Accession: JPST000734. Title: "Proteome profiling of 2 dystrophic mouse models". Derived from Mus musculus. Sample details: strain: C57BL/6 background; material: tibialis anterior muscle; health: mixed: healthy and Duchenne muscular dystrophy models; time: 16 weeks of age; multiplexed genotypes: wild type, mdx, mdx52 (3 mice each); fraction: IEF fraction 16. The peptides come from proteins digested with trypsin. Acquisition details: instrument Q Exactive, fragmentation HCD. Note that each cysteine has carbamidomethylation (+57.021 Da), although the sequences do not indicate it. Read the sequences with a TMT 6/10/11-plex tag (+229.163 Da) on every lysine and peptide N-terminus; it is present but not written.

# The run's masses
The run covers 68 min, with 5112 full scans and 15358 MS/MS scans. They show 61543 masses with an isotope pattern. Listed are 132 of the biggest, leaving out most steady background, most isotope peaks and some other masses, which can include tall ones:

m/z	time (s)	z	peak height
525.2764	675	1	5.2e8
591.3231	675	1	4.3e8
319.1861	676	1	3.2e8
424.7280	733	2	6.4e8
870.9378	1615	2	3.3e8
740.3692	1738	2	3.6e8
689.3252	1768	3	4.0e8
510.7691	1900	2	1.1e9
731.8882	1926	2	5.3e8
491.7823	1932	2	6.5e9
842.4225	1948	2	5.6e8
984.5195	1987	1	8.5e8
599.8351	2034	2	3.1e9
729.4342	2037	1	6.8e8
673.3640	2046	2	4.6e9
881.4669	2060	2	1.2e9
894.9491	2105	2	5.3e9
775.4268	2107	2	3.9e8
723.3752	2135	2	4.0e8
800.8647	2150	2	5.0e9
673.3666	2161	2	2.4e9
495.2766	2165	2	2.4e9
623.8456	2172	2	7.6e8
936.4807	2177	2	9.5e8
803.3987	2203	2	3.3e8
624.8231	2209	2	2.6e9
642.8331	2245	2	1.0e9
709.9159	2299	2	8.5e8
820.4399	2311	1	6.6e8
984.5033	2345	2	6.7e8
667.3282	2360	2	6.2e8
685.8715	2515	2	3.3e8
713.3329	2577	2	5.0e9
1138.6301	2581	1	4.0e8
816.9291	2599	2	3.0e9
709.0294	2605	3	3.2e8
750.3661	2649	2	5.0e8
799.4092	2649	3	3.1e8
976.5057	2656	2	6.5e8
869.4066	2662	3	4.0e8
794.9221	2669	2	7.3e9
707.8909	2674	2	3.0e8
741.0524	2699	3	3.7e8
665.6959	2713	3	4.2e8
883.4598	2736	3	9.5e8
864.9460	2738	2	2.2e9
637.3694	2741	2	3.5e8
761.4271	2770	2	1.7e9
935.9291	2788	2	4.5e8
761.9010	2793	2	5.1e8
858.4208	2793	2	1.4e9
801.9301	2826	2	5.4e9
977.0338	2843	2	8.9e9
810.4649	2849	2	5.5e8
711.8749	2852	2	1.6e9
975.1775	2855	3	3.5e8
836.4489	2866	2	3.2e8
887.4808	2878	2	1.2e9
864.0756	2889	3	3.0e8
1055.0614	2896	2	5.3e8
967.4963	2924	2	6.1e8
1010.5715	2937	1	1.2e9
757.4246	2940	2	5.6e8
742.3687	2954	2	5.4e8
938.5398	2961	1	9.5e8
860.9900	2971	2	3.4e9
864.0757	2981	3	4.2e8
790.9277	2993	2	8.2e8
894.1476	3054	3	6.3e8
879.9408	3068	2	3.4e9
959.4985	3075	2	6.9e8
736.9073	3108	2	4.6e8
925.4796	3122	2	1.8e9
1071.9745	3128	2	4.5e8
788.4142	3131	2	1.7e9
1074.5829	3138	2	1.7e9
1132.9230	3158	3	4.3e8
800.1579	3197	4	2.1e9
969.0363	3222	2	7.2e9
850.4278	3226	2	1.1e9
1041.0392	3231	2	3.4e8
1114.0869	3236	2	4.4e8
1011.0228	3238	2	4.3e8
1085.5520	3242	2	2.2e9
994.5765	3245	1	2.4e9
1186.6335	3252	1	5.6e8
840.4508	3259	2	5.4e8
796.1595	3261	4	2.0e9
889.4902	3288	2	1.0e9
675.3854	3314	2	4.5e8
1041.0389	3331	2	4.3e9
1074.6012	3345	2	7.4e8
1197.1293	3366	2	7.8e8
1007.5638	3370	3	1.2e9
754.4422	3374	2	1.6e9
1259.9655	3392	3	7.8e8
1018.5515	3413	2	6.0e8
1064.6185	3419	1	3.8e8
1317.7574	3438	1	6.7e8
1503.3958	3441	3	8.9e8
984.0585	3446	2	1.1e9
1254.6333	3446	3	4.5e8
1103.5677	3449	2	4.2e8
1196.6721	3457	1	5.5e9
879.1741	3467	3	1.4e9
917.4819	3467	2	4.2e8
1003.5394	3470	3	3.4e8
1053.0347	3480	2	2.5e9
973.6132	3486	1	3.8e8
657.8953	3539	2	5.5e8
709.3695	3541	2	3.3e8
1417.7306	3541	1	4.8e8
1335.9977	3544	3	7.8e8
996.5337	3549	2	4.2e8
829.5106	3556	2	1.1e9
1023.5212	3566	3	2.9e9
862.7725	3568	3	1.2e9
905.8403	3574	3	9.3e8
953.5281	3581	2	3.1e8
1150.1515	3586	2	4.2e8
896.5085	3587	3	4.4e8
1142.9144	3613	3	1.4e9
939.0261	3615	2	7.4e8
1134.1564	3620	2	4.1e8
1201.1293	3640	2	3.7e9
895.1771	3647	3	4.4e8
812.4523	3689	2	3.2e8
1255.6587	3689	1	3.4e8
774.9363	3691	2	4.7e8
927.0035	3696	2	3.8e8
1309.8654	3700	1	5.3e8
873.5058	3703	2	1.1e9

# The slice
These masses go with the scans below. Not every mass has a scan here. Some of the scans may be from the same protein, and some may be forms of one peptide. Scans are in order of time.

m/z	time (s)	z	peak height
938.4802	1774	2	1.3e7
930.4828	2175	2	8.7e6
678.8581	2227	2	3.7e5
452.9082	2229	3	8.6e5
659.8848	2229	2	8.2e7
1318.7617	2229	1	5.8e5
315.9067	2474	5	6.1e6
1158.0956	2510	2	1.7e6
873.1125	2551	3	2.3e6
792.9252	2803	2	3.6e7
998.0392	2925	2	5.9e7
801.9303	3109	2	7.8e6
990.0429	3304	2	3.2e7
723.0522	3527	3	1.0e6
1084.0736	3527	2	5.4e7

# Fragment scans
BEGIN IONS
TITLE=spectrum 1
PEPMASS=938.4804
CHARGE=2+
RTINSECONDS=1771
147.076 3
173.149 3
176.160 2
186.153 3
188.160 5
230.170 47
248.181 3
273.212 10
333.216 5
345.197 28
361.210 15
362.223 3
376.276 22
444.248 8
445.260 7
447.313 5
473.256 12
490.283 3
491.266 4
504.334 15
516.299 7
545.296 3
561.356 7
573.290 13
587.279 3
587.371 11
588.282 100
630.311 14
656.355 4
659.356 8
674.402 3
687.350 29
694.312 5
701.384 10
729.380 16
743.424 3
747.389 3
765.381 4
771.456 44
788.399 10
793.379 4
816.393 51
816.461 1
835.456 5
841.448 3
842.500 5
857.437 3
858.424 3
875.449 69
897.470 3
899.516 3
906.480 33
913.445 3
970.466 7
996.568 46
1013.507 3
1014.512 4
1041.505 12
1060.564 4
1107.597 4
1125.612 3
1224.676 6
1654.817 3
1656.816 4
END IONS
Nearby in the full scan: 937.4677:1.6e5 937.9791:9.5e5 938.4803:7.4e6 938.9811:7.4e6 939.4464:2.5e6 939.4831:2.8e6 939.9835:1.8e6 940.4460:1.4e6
Annotated peaks: {"y1": 376.28, "y2": 447.31, "y3": 504.33, "y6": 835.46, "y9": 1060.56, "b1": 345.20, "b2": 473.26, "b3": 588.28, "b4": 687.35, "b5": 816.39, "b6": 913.45, "b7": 970.47, "b8": 1041.51, "y4-CH4SO": 587.37, "y5-CH4SO": 674.40, "y6-CH4SO": 771.46, "y8-CH4SO": 899.52, "y9-CH4SO": 996.57, "y10-CH4SO": 1125.61, "y11-CH4SO": 1224.68, "a2": 445.26, "a4": 659.36, "a5": 788.40, "a8": 1013.51, "precursor-CH4SO^2+": 906.48, "cleaved tag": 230.17, "a8 13C": 1014.51}
What it could be: {"DQDVEPGAPSM[Oxidation]GAK": 0.99}
Source protein: Bifunctional glutamate/proline--tRNA ligase (Eprs1, Q8CGC7)

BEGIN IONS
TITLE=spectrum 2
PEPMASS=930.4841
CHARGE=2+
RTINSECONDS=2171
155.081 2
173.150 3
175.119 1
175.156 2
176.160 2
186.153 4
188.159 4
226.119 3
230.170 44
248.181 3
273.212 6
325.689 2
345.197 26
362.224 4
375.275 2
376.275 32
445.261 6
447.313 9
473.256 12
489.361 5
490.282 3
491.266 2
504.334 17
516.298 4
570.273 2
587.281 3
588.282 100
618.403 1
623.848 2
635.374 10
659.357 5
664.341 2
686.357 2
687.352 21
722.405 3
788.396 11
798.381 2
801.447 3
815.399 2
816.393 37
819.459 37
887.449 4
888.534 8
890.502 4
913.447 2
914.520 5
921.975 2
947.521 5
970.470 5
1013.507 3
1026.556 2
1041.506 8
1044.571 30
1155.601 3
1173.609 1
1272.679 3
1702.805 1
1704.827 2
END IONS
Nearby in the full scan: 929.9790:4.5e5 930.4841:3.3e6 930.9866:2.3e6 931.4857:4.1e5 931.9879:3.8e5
Compared with scan 1, this peptide measures about 15.99 Da lighter. The peaks in common include that scan's b4, b5, b6, b7, b8, y1, y2 and y3. Shifted by that mass: that scan's y6 to 819.46, y9 to 1044.57.
Annotated peaks: {"y1": 376.28, "y2": 447.31, "y3": 504.33, "y4": 635.37, "y5": 722.41, "y6": 819.46, "y7": 890.50, "y8": 947.52, "y9": 1044.57, "y10": 1173.61, "y11": 1272.68, "b1": 345.20, "b2": 473.26, "b3": 588.28, "b4": 687.35, "b5": 816.39, "b6": 913.45, "b7": 970.47, "b8": 1041.51, "y6-H2O": 801.45, "y9-H2O": 1026.56, "y10-H2O": 1155.60, "b3-H2O": 570.27, "b5-H2O": 798.38, "a2": 445.26, "a4": 659.36, "a5": 788.40, "a8": 1013.51, "precursor-NH3^2+": 921.98, "internal PG": 155.08, "internal PGA": 226.12, "cleaved tag": 230.17}
What it could be: {"DQDVEPGAPSMGAK": 0.99}
Source protein: Bifunctional glutamate/proline--tRNA ligase (Eprs1, Q8CGC7)

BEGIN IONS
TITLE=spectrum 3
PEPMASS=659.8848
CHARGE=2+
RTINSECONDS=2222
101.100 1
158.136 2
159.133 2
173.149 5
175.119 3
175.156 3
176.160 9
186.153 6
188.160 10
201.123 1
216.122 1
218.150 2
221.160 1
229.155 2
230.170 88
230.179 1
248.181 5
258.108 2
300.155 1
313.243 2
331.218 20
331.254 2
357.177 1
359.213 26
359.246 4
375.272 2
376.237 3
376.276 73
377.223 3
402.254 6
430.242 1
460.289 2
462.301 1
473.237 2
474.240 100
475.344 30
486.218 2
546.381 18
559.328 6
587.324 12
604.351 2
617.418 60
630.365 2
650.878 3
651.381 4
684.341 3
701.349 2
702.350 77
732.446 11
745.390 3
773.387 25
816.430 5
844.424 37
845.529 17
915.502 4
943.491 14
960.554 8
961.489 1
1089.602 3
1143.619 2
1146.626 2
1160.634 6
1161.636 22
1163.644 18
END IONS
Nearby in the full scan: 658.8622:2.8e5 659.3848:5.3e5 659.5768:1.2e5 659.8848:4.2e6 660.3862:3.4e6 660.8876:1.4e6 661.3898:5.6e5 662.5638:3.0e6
Annotated peaks: {"y1": 376.28, "y2": 475.34, "y3": 546.38, "y4": 617.42, "y5": 732.45, "y6": 845.53, "y7": 960.55, "b1": 359.21, "b2": 474.24, "b3": 587.32, "b4": 702.35, "b5": 773.39, "b6": 844.42, "b7": 943.49, "y1-NH3": 359.25, "b4-H2O": 684.34, "a1": 331.22, "a3": 559.33, "a5": 745.39, "a6": 816.43, "a7": 915.50, "precursor-H2O^2+": 650.88, "internal DAA": 258.11, "internal IDA": 300.16, "internal DAAV": 357.18, "cleaved tag": 230.17, "precursor-H2O^2+ 13C": 651.38}
What it could be: {"EDIDAAVK": 0.99}
Source protein: Bifunctional glutamate/proline--tRNA ligase (Eprs1, Q8CGC7)

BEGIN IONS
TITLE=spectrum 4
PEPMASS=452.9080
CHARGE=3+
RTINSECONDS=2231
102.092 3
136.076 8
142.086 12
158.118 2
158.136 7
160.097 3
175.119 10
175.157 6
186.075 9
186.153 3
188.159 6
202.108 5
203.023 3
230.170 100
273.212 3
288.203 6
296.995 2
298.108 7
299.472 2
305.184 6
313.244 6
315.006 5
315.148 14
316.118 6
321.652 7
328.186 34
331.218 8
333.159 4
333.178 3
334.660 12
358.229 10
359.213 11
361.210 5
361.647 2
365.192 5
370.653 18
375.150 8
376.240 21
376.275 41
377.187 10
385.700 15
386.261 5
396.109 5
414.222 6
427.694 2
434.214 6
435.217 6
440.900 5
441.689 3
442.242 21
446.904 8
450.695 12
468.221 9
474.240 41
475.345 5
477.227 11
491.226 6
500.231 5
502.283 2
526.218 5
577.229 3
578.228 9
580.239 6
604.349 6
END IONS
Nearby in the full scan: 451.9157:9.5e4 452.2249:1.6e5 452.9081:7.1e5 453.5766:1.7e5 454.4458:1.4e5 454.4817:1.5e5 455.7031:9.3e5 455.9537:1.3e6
Against scan 3, this peptide measures about 37.95 Da heavier. The peaks in common include scan 3's b1, b2, y1 and y2.
Annotated peaks: {"y1": 376.28, "y2": 475.35, "y5^2+": 385.70, "y6^2+": 442.24, "b1": 359.21, "b2": 474.24, "y5-NH3^2+": 377.19, "a1": 331.22, "precursor-H2O^3+": 446.90, "cleaved tag": 230.17}
What it could be: {"EDIDAAVK, carrying a calcium ion in place of two protons (+37.947 Da) at an undetermined site": 0.90}
Source protein: Bifunctional glutamate/proline--tRNA ligase (Eprs1, Q8CGC7)

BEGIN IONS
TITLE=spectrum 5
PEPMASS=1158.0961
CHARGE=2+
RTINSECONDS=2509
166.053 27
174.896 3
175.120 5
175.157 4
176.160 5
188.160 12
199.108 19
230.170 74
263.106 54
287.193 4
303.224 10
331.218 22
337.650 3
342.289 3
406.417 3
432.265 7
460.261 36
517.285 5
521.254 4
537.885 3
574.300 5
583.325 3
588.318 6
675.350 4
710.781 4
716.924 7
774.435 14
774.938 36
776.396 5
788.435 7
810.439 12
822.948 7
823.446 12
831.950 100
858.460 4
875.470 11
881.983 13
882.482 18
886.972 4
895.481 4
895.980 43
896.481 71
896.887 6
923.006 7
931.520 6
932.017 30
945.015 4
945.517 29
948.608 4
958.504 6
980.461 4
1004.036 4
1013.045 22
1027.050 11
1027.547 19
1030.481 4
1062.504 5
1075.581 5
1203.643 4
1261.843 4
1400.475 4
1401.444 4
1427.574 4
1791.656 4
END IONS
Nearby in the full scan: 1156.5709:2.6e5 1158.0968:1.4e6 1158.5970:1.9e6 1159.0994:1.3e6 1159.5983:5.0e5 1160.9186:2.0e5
Annotated peaks: {"y2": 263.11, "b1": 331.22, "b2": 460.26, "b3": 517.29, "b4": 574.30, "b5": 675.35, "b6": 776.40, "b7": 875.47, "b9": 1075.58, "b10^2+": 716.92, "b11^2+": 774.44, "b12^2+": 831.95, "b13^2+": 895.98, "b14^2+": 945.52, "b15^2+": 1027.05, "b8-H2O": 958.50, "b12-H2O^2+": 822.95, "b12-NH3^2+": 823.45, "b13-H2O^2+": 886.97, "a1": 303.22, "a2": 432.27, "internal KDD": 588.32, "cleaved tag": 230.17, "b13^2+ 13C": 896.48, "b15^2+ 13C": 1027.55}
What it could be: {"TEGGTTVTVKDDQVYP[Oxidation]M": 0.65, "TEGGTTVTVKDDQVYPM[Oxidation]": 0.35}
Same sequence; the site is what is uncertain.
Source protein: Myosin-1 (Myh1, Q5SX40)

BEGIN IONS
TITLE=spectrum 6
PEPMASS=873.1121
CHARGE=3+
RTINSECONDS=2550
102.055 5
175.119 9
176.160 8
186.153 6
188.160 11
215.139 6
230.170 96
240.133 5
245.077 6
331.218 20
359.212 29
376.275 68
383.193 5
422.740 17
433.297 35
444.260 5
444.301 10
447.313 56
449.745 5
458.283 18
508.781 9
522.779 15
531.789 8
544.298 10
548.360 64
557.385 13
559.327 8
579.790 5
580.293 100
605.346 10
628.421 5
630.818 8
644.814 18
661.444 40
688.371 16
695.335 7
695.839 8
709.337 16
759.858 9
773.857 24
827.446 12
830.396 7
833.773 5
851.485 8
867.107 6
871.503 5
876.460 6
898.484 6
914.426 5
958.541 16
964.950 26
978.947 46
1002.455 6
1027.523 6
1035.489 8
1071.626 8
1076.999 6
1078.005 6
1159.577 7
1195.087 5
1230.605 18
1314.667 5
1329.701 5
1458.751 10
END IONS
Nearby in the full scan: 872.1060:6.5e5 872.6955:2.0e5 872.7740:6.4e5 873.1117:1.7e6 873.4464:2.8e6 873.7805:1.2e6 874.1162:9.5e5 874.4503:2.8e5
Annotated peaks: {"y1": 376.28, "y2": 447.31, "y3": 548.36, "y4": 661.44, "y7": 958.54, "y8": 1071.63, "y10": 1329.70, "y11": 1458.75, "b1": 359.21, "b2": 458.28, "b3": 559.33, "b4": 688.37, "b5^2+": 422.74, "b7^2+": 522.78, "b8": 1159.58, "b8^2+": 580.29, "b9^2+": 644.81, "b10^2+": 709.34, "b11^2+": 773.86, "b12^2+": 830.40, "b14^2+": 914.43, "b15^2+": 978.95, "b16^2+": 1035.49, "b5-NH3": 827.45, "b6-NH3": 898.48, "b6-NH3^2+": 449.75, "b7-NH3": 1027.52, "b17-H2O^2+": 1077.00, "a1": 331.22, "precursor-H2O^3+": 867.11, "internal LT": 215.14, "internal ED": 245.08, "Imm-E": 102.06, "cleaved tag": 230.17}
What it could be: {"EVTERAEDEEEIN[Ammonia-loss]AELTAK": 0.75}
Source protein: Myosin-1 (Myh1, Q5SX40) (or a close relative), if the peptide is right

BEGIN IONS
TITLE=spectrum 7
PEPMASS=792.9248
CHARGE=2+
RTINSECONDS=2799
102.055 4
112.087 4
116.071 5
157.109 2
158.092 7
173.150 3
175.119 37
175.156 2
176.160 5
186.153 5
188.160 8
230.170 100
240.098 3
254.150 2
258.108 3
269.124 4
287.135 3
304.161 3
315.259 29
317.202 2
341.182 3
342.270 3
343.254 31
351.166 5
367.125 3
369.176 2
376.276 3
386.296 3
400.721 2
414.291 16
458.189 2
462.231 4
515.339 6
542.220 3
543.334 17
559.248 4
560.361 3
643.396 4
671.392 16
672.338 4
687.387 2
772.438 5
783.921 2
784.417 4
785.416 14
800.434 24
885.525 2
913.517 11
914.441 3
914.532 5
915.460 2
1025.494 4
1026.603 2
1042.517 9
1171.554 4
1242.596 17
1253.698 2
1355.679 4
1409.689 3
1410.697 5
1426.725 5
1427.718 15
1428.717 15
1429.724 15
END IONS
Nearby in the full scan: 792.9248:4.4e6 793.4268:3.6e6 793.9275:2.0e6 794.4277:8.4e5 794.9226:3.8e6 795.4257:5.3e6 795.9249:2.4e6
Annotated peaks: {"y1": 175.12, "y2": 304.16, "y4": 462.23, "y5": 559.25, "y6": 672.34, "y7": 785.42, "y9": 1042.52, "y10": 1171.55, "y11": 1242.60, "b1": 343.25, "b2": 414.29, "b3": 543.33, "b4": 671.39, "b5": 800.43, "b6": 913.52, "b7": 1026.60, "y1-H2O": 157.11, "y1-NH3": 158.09, "y2-NH3": 287.14, "y5-NH3": 542.22, "y9-NH3": 1025.49, "a1": 315.26, "a2": 386.30, "a3": 515.34, "a4": 643.40, "a5": 772.44, "a6": 885.53, "precursor-H2O^2+": 783.92, "precursor-NH3^2+": 784.42, "internal EQ-H2O": 240.10, "internal EQ": 258.11, "internal LD[Dehydrated]AS": 369.18, "internal AEQE": 458.19, "Imm-E": 102.06, "Imm-R-NH3": 112.09, "cleaved tag": 230.17}
What it could be: {"IAEQELLD[Dehydrated]ASER": 0.90}
Source protein: Myosin-1 (Myh1, Q5SX40) (or a close relative)

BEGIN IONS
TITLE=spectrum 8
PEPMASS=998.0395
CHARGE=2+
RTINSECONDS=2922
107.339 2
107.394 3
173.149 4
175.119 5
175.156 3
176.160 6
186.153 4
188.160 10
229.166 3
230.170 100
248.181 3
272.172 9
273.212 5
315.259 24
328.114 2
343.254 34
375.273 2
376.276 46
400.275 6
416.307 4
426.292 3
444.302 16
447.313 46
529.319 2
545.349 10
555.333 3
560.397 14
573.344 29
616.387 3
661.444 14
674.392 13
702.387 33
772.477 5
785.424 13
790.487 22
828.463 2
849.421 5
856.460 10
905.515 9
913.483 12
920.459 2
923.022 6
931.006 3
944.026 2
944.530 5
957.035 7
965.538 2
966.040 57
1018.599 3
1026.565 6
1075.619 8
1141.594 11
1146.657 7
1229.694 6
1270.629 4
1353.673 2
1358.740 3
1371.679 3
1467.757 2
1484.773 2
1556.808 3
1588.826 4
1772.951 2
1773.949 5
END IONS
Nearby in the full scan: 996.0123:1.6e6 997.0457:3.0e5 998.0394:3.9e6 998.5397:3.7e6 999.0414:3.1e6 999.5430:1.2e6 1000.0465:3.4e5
Annotated peaks: {"y1": 376.28, "y2": 447.31, "y3": 560.40, "y4": 661.44, "y5": 790.49, "y6": 905.52, "y7": 1018.60, "y8": 1075.62, "y9": 1146.66, "b1": 343.25, "b2": 444.30, "b3": 573.34, "b4": 702.39, "b5": 849.42, "b6": 920.46, "y5-H2O": 772.48, "y10-CH4SO": 1229.69, "y11-CH4SO": 1358.74, "y13-CH4SO": 1588.83, "b2-H2O": 426.29, "b3-H2O": 555.33, "b5-CH4SO": 785.42, "b6-CH4SO": 856.46, "b7-CH4SO": 913.48, "b8-CH4SO": 1026.57, "b9-CH4SO": 1141.59, "b10-CH4SO": 1270.63, "b11-CH4SO": 1371.68, "b12-CH4SO": 1484.77, "a1": 315.26, "a2": 416.31, "a3": 545.35, "a4": 674.39, "precursor-CH4SO^2+": 966.04, "cleaved tag": 230.17}
What it could be: {"LTEEM[Oxidation]AGLDETIAK": 0.99}
Source protein: Myosin-1 (Myh1, Q5SX40) (or a close relative)

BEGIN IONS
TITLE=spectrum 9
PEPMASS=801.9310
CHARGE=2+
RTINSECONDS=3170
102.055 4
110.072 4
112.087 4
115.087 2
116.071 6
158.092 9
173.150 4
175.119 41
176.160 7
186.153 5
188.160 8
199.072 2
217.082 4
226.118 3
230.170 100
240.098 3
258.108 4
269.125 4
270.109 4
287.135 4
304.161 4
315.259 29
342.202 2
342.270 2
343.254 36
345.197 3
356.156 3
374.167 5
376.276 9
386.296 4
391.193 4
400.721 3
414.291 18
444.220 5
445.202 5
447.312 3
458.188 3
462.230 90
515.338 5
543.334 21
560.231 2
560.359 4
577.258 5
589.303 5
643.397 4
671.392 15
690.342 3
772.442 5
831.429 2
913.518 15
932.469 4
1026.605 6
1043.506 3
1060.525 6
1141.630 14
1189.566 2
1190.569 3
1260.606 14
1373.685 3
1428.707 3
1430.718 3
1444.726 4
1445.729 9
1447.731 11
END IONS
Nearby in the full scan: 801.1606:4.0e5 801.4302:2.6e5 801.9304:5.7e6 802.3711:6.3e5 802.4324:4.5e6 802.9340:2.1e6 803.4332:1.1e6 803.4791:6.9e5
Against scan 7, the neutral mass is about 18.01 Da heavier. Recurring here: that scan's b2, b3, b4, b6, b7, y1, y2 and y4. Shifted by that mass: scan 7's y5 to 577.26, y6 to 690.34, y9 to 1060.53, y10 to 1189.57, y11 to 1260.61.
Annotated peaks: {"y1": 175.12, "y2": 304.16, "y3": 391.19, "y4": 462.23, "y5": 577.26, "y6": 690.34, "y8": 932.47, "y9": 1060.53, "y10": 1189.57, "y11": 1260.61, "b1": 343.25, "b2": 414.29, "b3": 543.33, "b4": 671.39, "b6": 913.52, "b7": 1026.61, "b8": 1141.63, "y1-NH3": 158.09, "y2-NH3": 287.14, "y3-NH3": 374.17, "y4-H2O": 444.22, "y4-NH3": 445.20, "y5-NH3": 560.23, "y9-NH3": 1043.51, "a1": 315.26, "a2": 386.30, "a3": 515.34, "a4": 643.40, "internal SE-H2O": 199.07, "internal SE": 217.08, "internal EQ-H2O": 240.10, "internal EQ": 258.11, "internal LLD": 342.20, "internal AEQE": 458.19, "Imm-E": 102.06, "Imm-R-NH3": 112.09, "cleaved tag": 230.17, "y10 13C": 1190.57}
What it could be: {"IAEQELLDASER": 0.99}
Source protein: Myosin-1 (Myh1, Q5SX40) (or a close relative)

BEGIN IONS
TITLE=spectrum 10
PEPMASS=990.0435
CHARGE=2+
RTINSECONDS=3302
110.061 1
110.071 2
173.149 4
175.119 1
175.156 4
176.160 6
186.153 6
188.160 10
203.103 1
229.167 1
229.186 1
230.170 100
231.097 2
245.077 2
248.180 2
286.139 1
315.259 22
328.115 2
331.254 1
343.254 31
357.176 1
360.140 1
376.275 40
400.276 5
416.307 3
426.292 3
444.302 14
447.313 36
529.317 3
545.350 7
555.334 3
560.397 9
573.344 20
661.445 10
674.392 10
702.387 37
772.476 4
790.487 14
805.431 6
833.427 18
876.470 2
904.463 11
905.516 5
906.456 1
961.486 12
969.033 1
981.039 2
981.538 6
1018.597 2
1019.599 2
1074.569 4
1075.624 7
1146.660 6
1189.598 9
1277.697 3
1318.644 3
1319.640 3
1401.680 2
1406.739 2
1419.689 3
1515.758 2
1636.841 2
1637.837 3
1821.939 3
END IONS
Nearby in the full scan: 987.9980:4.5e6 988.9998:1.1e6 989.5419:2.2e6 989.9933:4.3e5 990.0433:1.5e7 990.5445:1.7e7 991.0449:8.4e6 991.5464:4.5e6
Compared with scan 8, the neutral mass is about 15.99 Da lighter. Shared peaks include scan 8's y2, y3, y4, y5, y6, y7, y8 and y9. Moved by the same mass: scan 8's b5 to 833.43, b6 to 904.46.
Annotated peaks: {"y1": 376.28, "y2": 447.31, "y3": 560.40, "y4": 661.45, "y5": 790.49, "y6": 905.52, "y7": 1018.60, "y8": 1075.62, "y9": 1146.66, "y10": 1277.70, "y11": 1406.74, "y13": 1636.84, "b1": 343.25, "b2": 444.30, "b3": 573.34, "b4": 702.39, "b5": 833.43, "b6": 904.46, "b7": 961.49, "b8": 1074.57, "b9": 1189.60, "b10": 1318.64, "b11": 1419.69, "y5-H2O": 772.48, "b2-H2O": 426.29, "b3-H2O": 555.33, "b11-H2O": 1401.68, "a1": 315.26, "a2": 416.31, "a3": 545.35, "a4": 674.39, "a5": 805.43, "a6": 876.47, "precursor-H2O^2+": 981.04, "precursor-NH3^2+": 981.54, "internal TE-CO": 203.10, "internal TE": 231.10, "internal DE": 245.08, "internal GLD": 286.14, "internal AGLD": 357.18, "internal TEE": 360.14, "cleaved tag": 230.17, "y7 13C": 1019.60, "b10 13C": 1319.64, "y13 13C": 1637.84}
What it could be: {"LTEEMAGLDETIAK": 0.99}
Source protein: Myosin-1 (Myh1, Q5SX40) (or a close relative)

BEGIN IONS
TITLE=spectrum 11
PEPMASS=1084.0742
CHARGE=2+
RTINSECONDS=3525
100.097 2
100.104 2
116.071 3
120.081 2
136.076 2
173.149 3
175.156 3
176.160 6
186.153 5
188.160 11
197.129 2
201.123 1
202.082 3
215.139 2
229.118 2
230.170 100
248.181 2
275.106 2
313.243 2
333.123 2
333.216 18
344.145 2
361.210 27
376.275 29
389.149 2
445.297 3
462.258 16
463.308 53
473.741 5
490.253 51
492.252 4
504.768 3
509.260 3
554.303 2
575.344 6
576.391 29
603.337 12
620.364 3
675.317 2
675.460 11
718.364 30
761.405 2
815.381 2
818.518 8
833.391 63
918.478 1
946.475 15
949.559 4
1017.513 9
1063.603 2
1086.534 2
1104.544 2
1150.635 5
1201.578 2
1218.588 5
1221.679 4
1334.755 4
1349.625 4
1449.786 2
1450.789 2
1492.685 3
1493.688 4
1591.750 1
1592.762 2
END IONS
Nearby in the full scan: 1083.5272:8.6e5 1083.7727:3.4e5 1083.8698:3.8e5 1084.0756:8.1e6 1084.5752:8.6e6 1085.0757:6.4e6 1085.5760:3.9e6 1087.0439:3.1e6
Annotated peaks: {"y1": 376.28, "y2": 463.31, "y3": 576.39, "y4": 675.46, "y5": 818.52, "y6": 949.56, "y7": 1063.60, "y8": 1150.64, "y9": 1221.68, "y10": 1334.76, "y11": 1449.79, "b1": 361.21, "b2": 490.25, "b3": 603.34, "b4": 718.36, "b5": 833.39, "b6": 946.48, "b7": 1017.51, "b8": 1104.54, "b9": 1218.59, "b10": 1349.63, "b11": 1492.69, "b12": 1591.75, "y2-H2O": 445.30, "b5-H2O": 815.38, "b8-H2O": 1086.53, "a1": 333.22, "a2": 462.26, "a3": 575.34, "a6": 918.48, "internal IS": 201.12, "internal SN": 202.08, "internal ID": 229.12, "internal ME[Methyl]": 275.11, "internal SNM": 333.12, "internal IDD": 344.15, "internal NME[Methyl]": 389.15, "cleaved tag": 230.17, "y11 13C": 1450.79, "b11 13C": 1493.69, "b12 13C": 1592.76}
What it could be: {"MEIDDLASNME[Methyl]VISK": 0.90}
Source protein: Myosin-1 (Myh1, Q5SX40)

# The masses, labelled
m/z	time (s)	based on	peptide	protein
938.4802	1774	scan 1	DQDVEPGAPSM[Oxidation]GAK	Eprs1
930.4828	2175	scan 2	DQDVEPGAPSMGAK	Eprs1
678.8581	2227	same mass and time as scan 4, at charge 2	EDIDAAVK with a calcium ion in place of two protons (+37.947 Da); the site is not settled	Eprs1
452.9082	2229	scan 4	EDIDAAVK with a calcium ion in place of two protons (+37.947 Da) (unlocalised)	Eprs1
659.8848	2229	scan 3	EDIDAAVK	Eprs1
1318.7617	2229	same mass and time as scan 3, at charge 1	EDIDAAVK	Eprs1
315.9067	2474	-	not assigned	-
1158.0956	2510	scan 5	TEGGTTVTVKDDQVYP[Oxidation]M (site uncertain)	Myh1
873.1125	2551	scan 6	EVTERAEDEEEIN[Ammonia-loss]AELTAK (uncertain)	Myh1 (or a close relative), if the peptide is right
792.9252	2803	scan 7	IAEQELLD[Dehydrated]ASER	Myh1 (or a close relative)
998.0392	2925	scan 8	LTEEM[Oxidation]AGLDETIAK	Myh1 (or a close relative)
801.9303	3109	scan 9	IAEQELLDASER	Myh1 (or a close relative)
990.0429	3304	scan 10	LTEEMAGLDETIAK	Myh1 (or a close relative)
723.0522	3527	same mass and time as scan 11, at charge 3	MEIDDLASNME[Methyl]VISK	Myh1
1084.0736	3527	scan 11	MEIDDLASNME[Methyl]VISK	Myh1

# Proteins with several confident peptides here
- Scans 1, 2, 3 and 4: 2 peptides of Bifunctional glutamate/proline--tRNA ligase (Eprs1, Q8CGC7). These scans cover residues 775-782 and 1464-1477 of its 1512 residues.
- Scans 5, 7, 8, 9, 10 and 11: 4 peptides of Myosin-1 (Myh1, Q5SX40). These scans cover residues 64-80, 985-998, 1233-1247 and 1708-1719 of its 1942 residues. 2 of the peptides could also come from a close relative. Scan 6 may belong here too.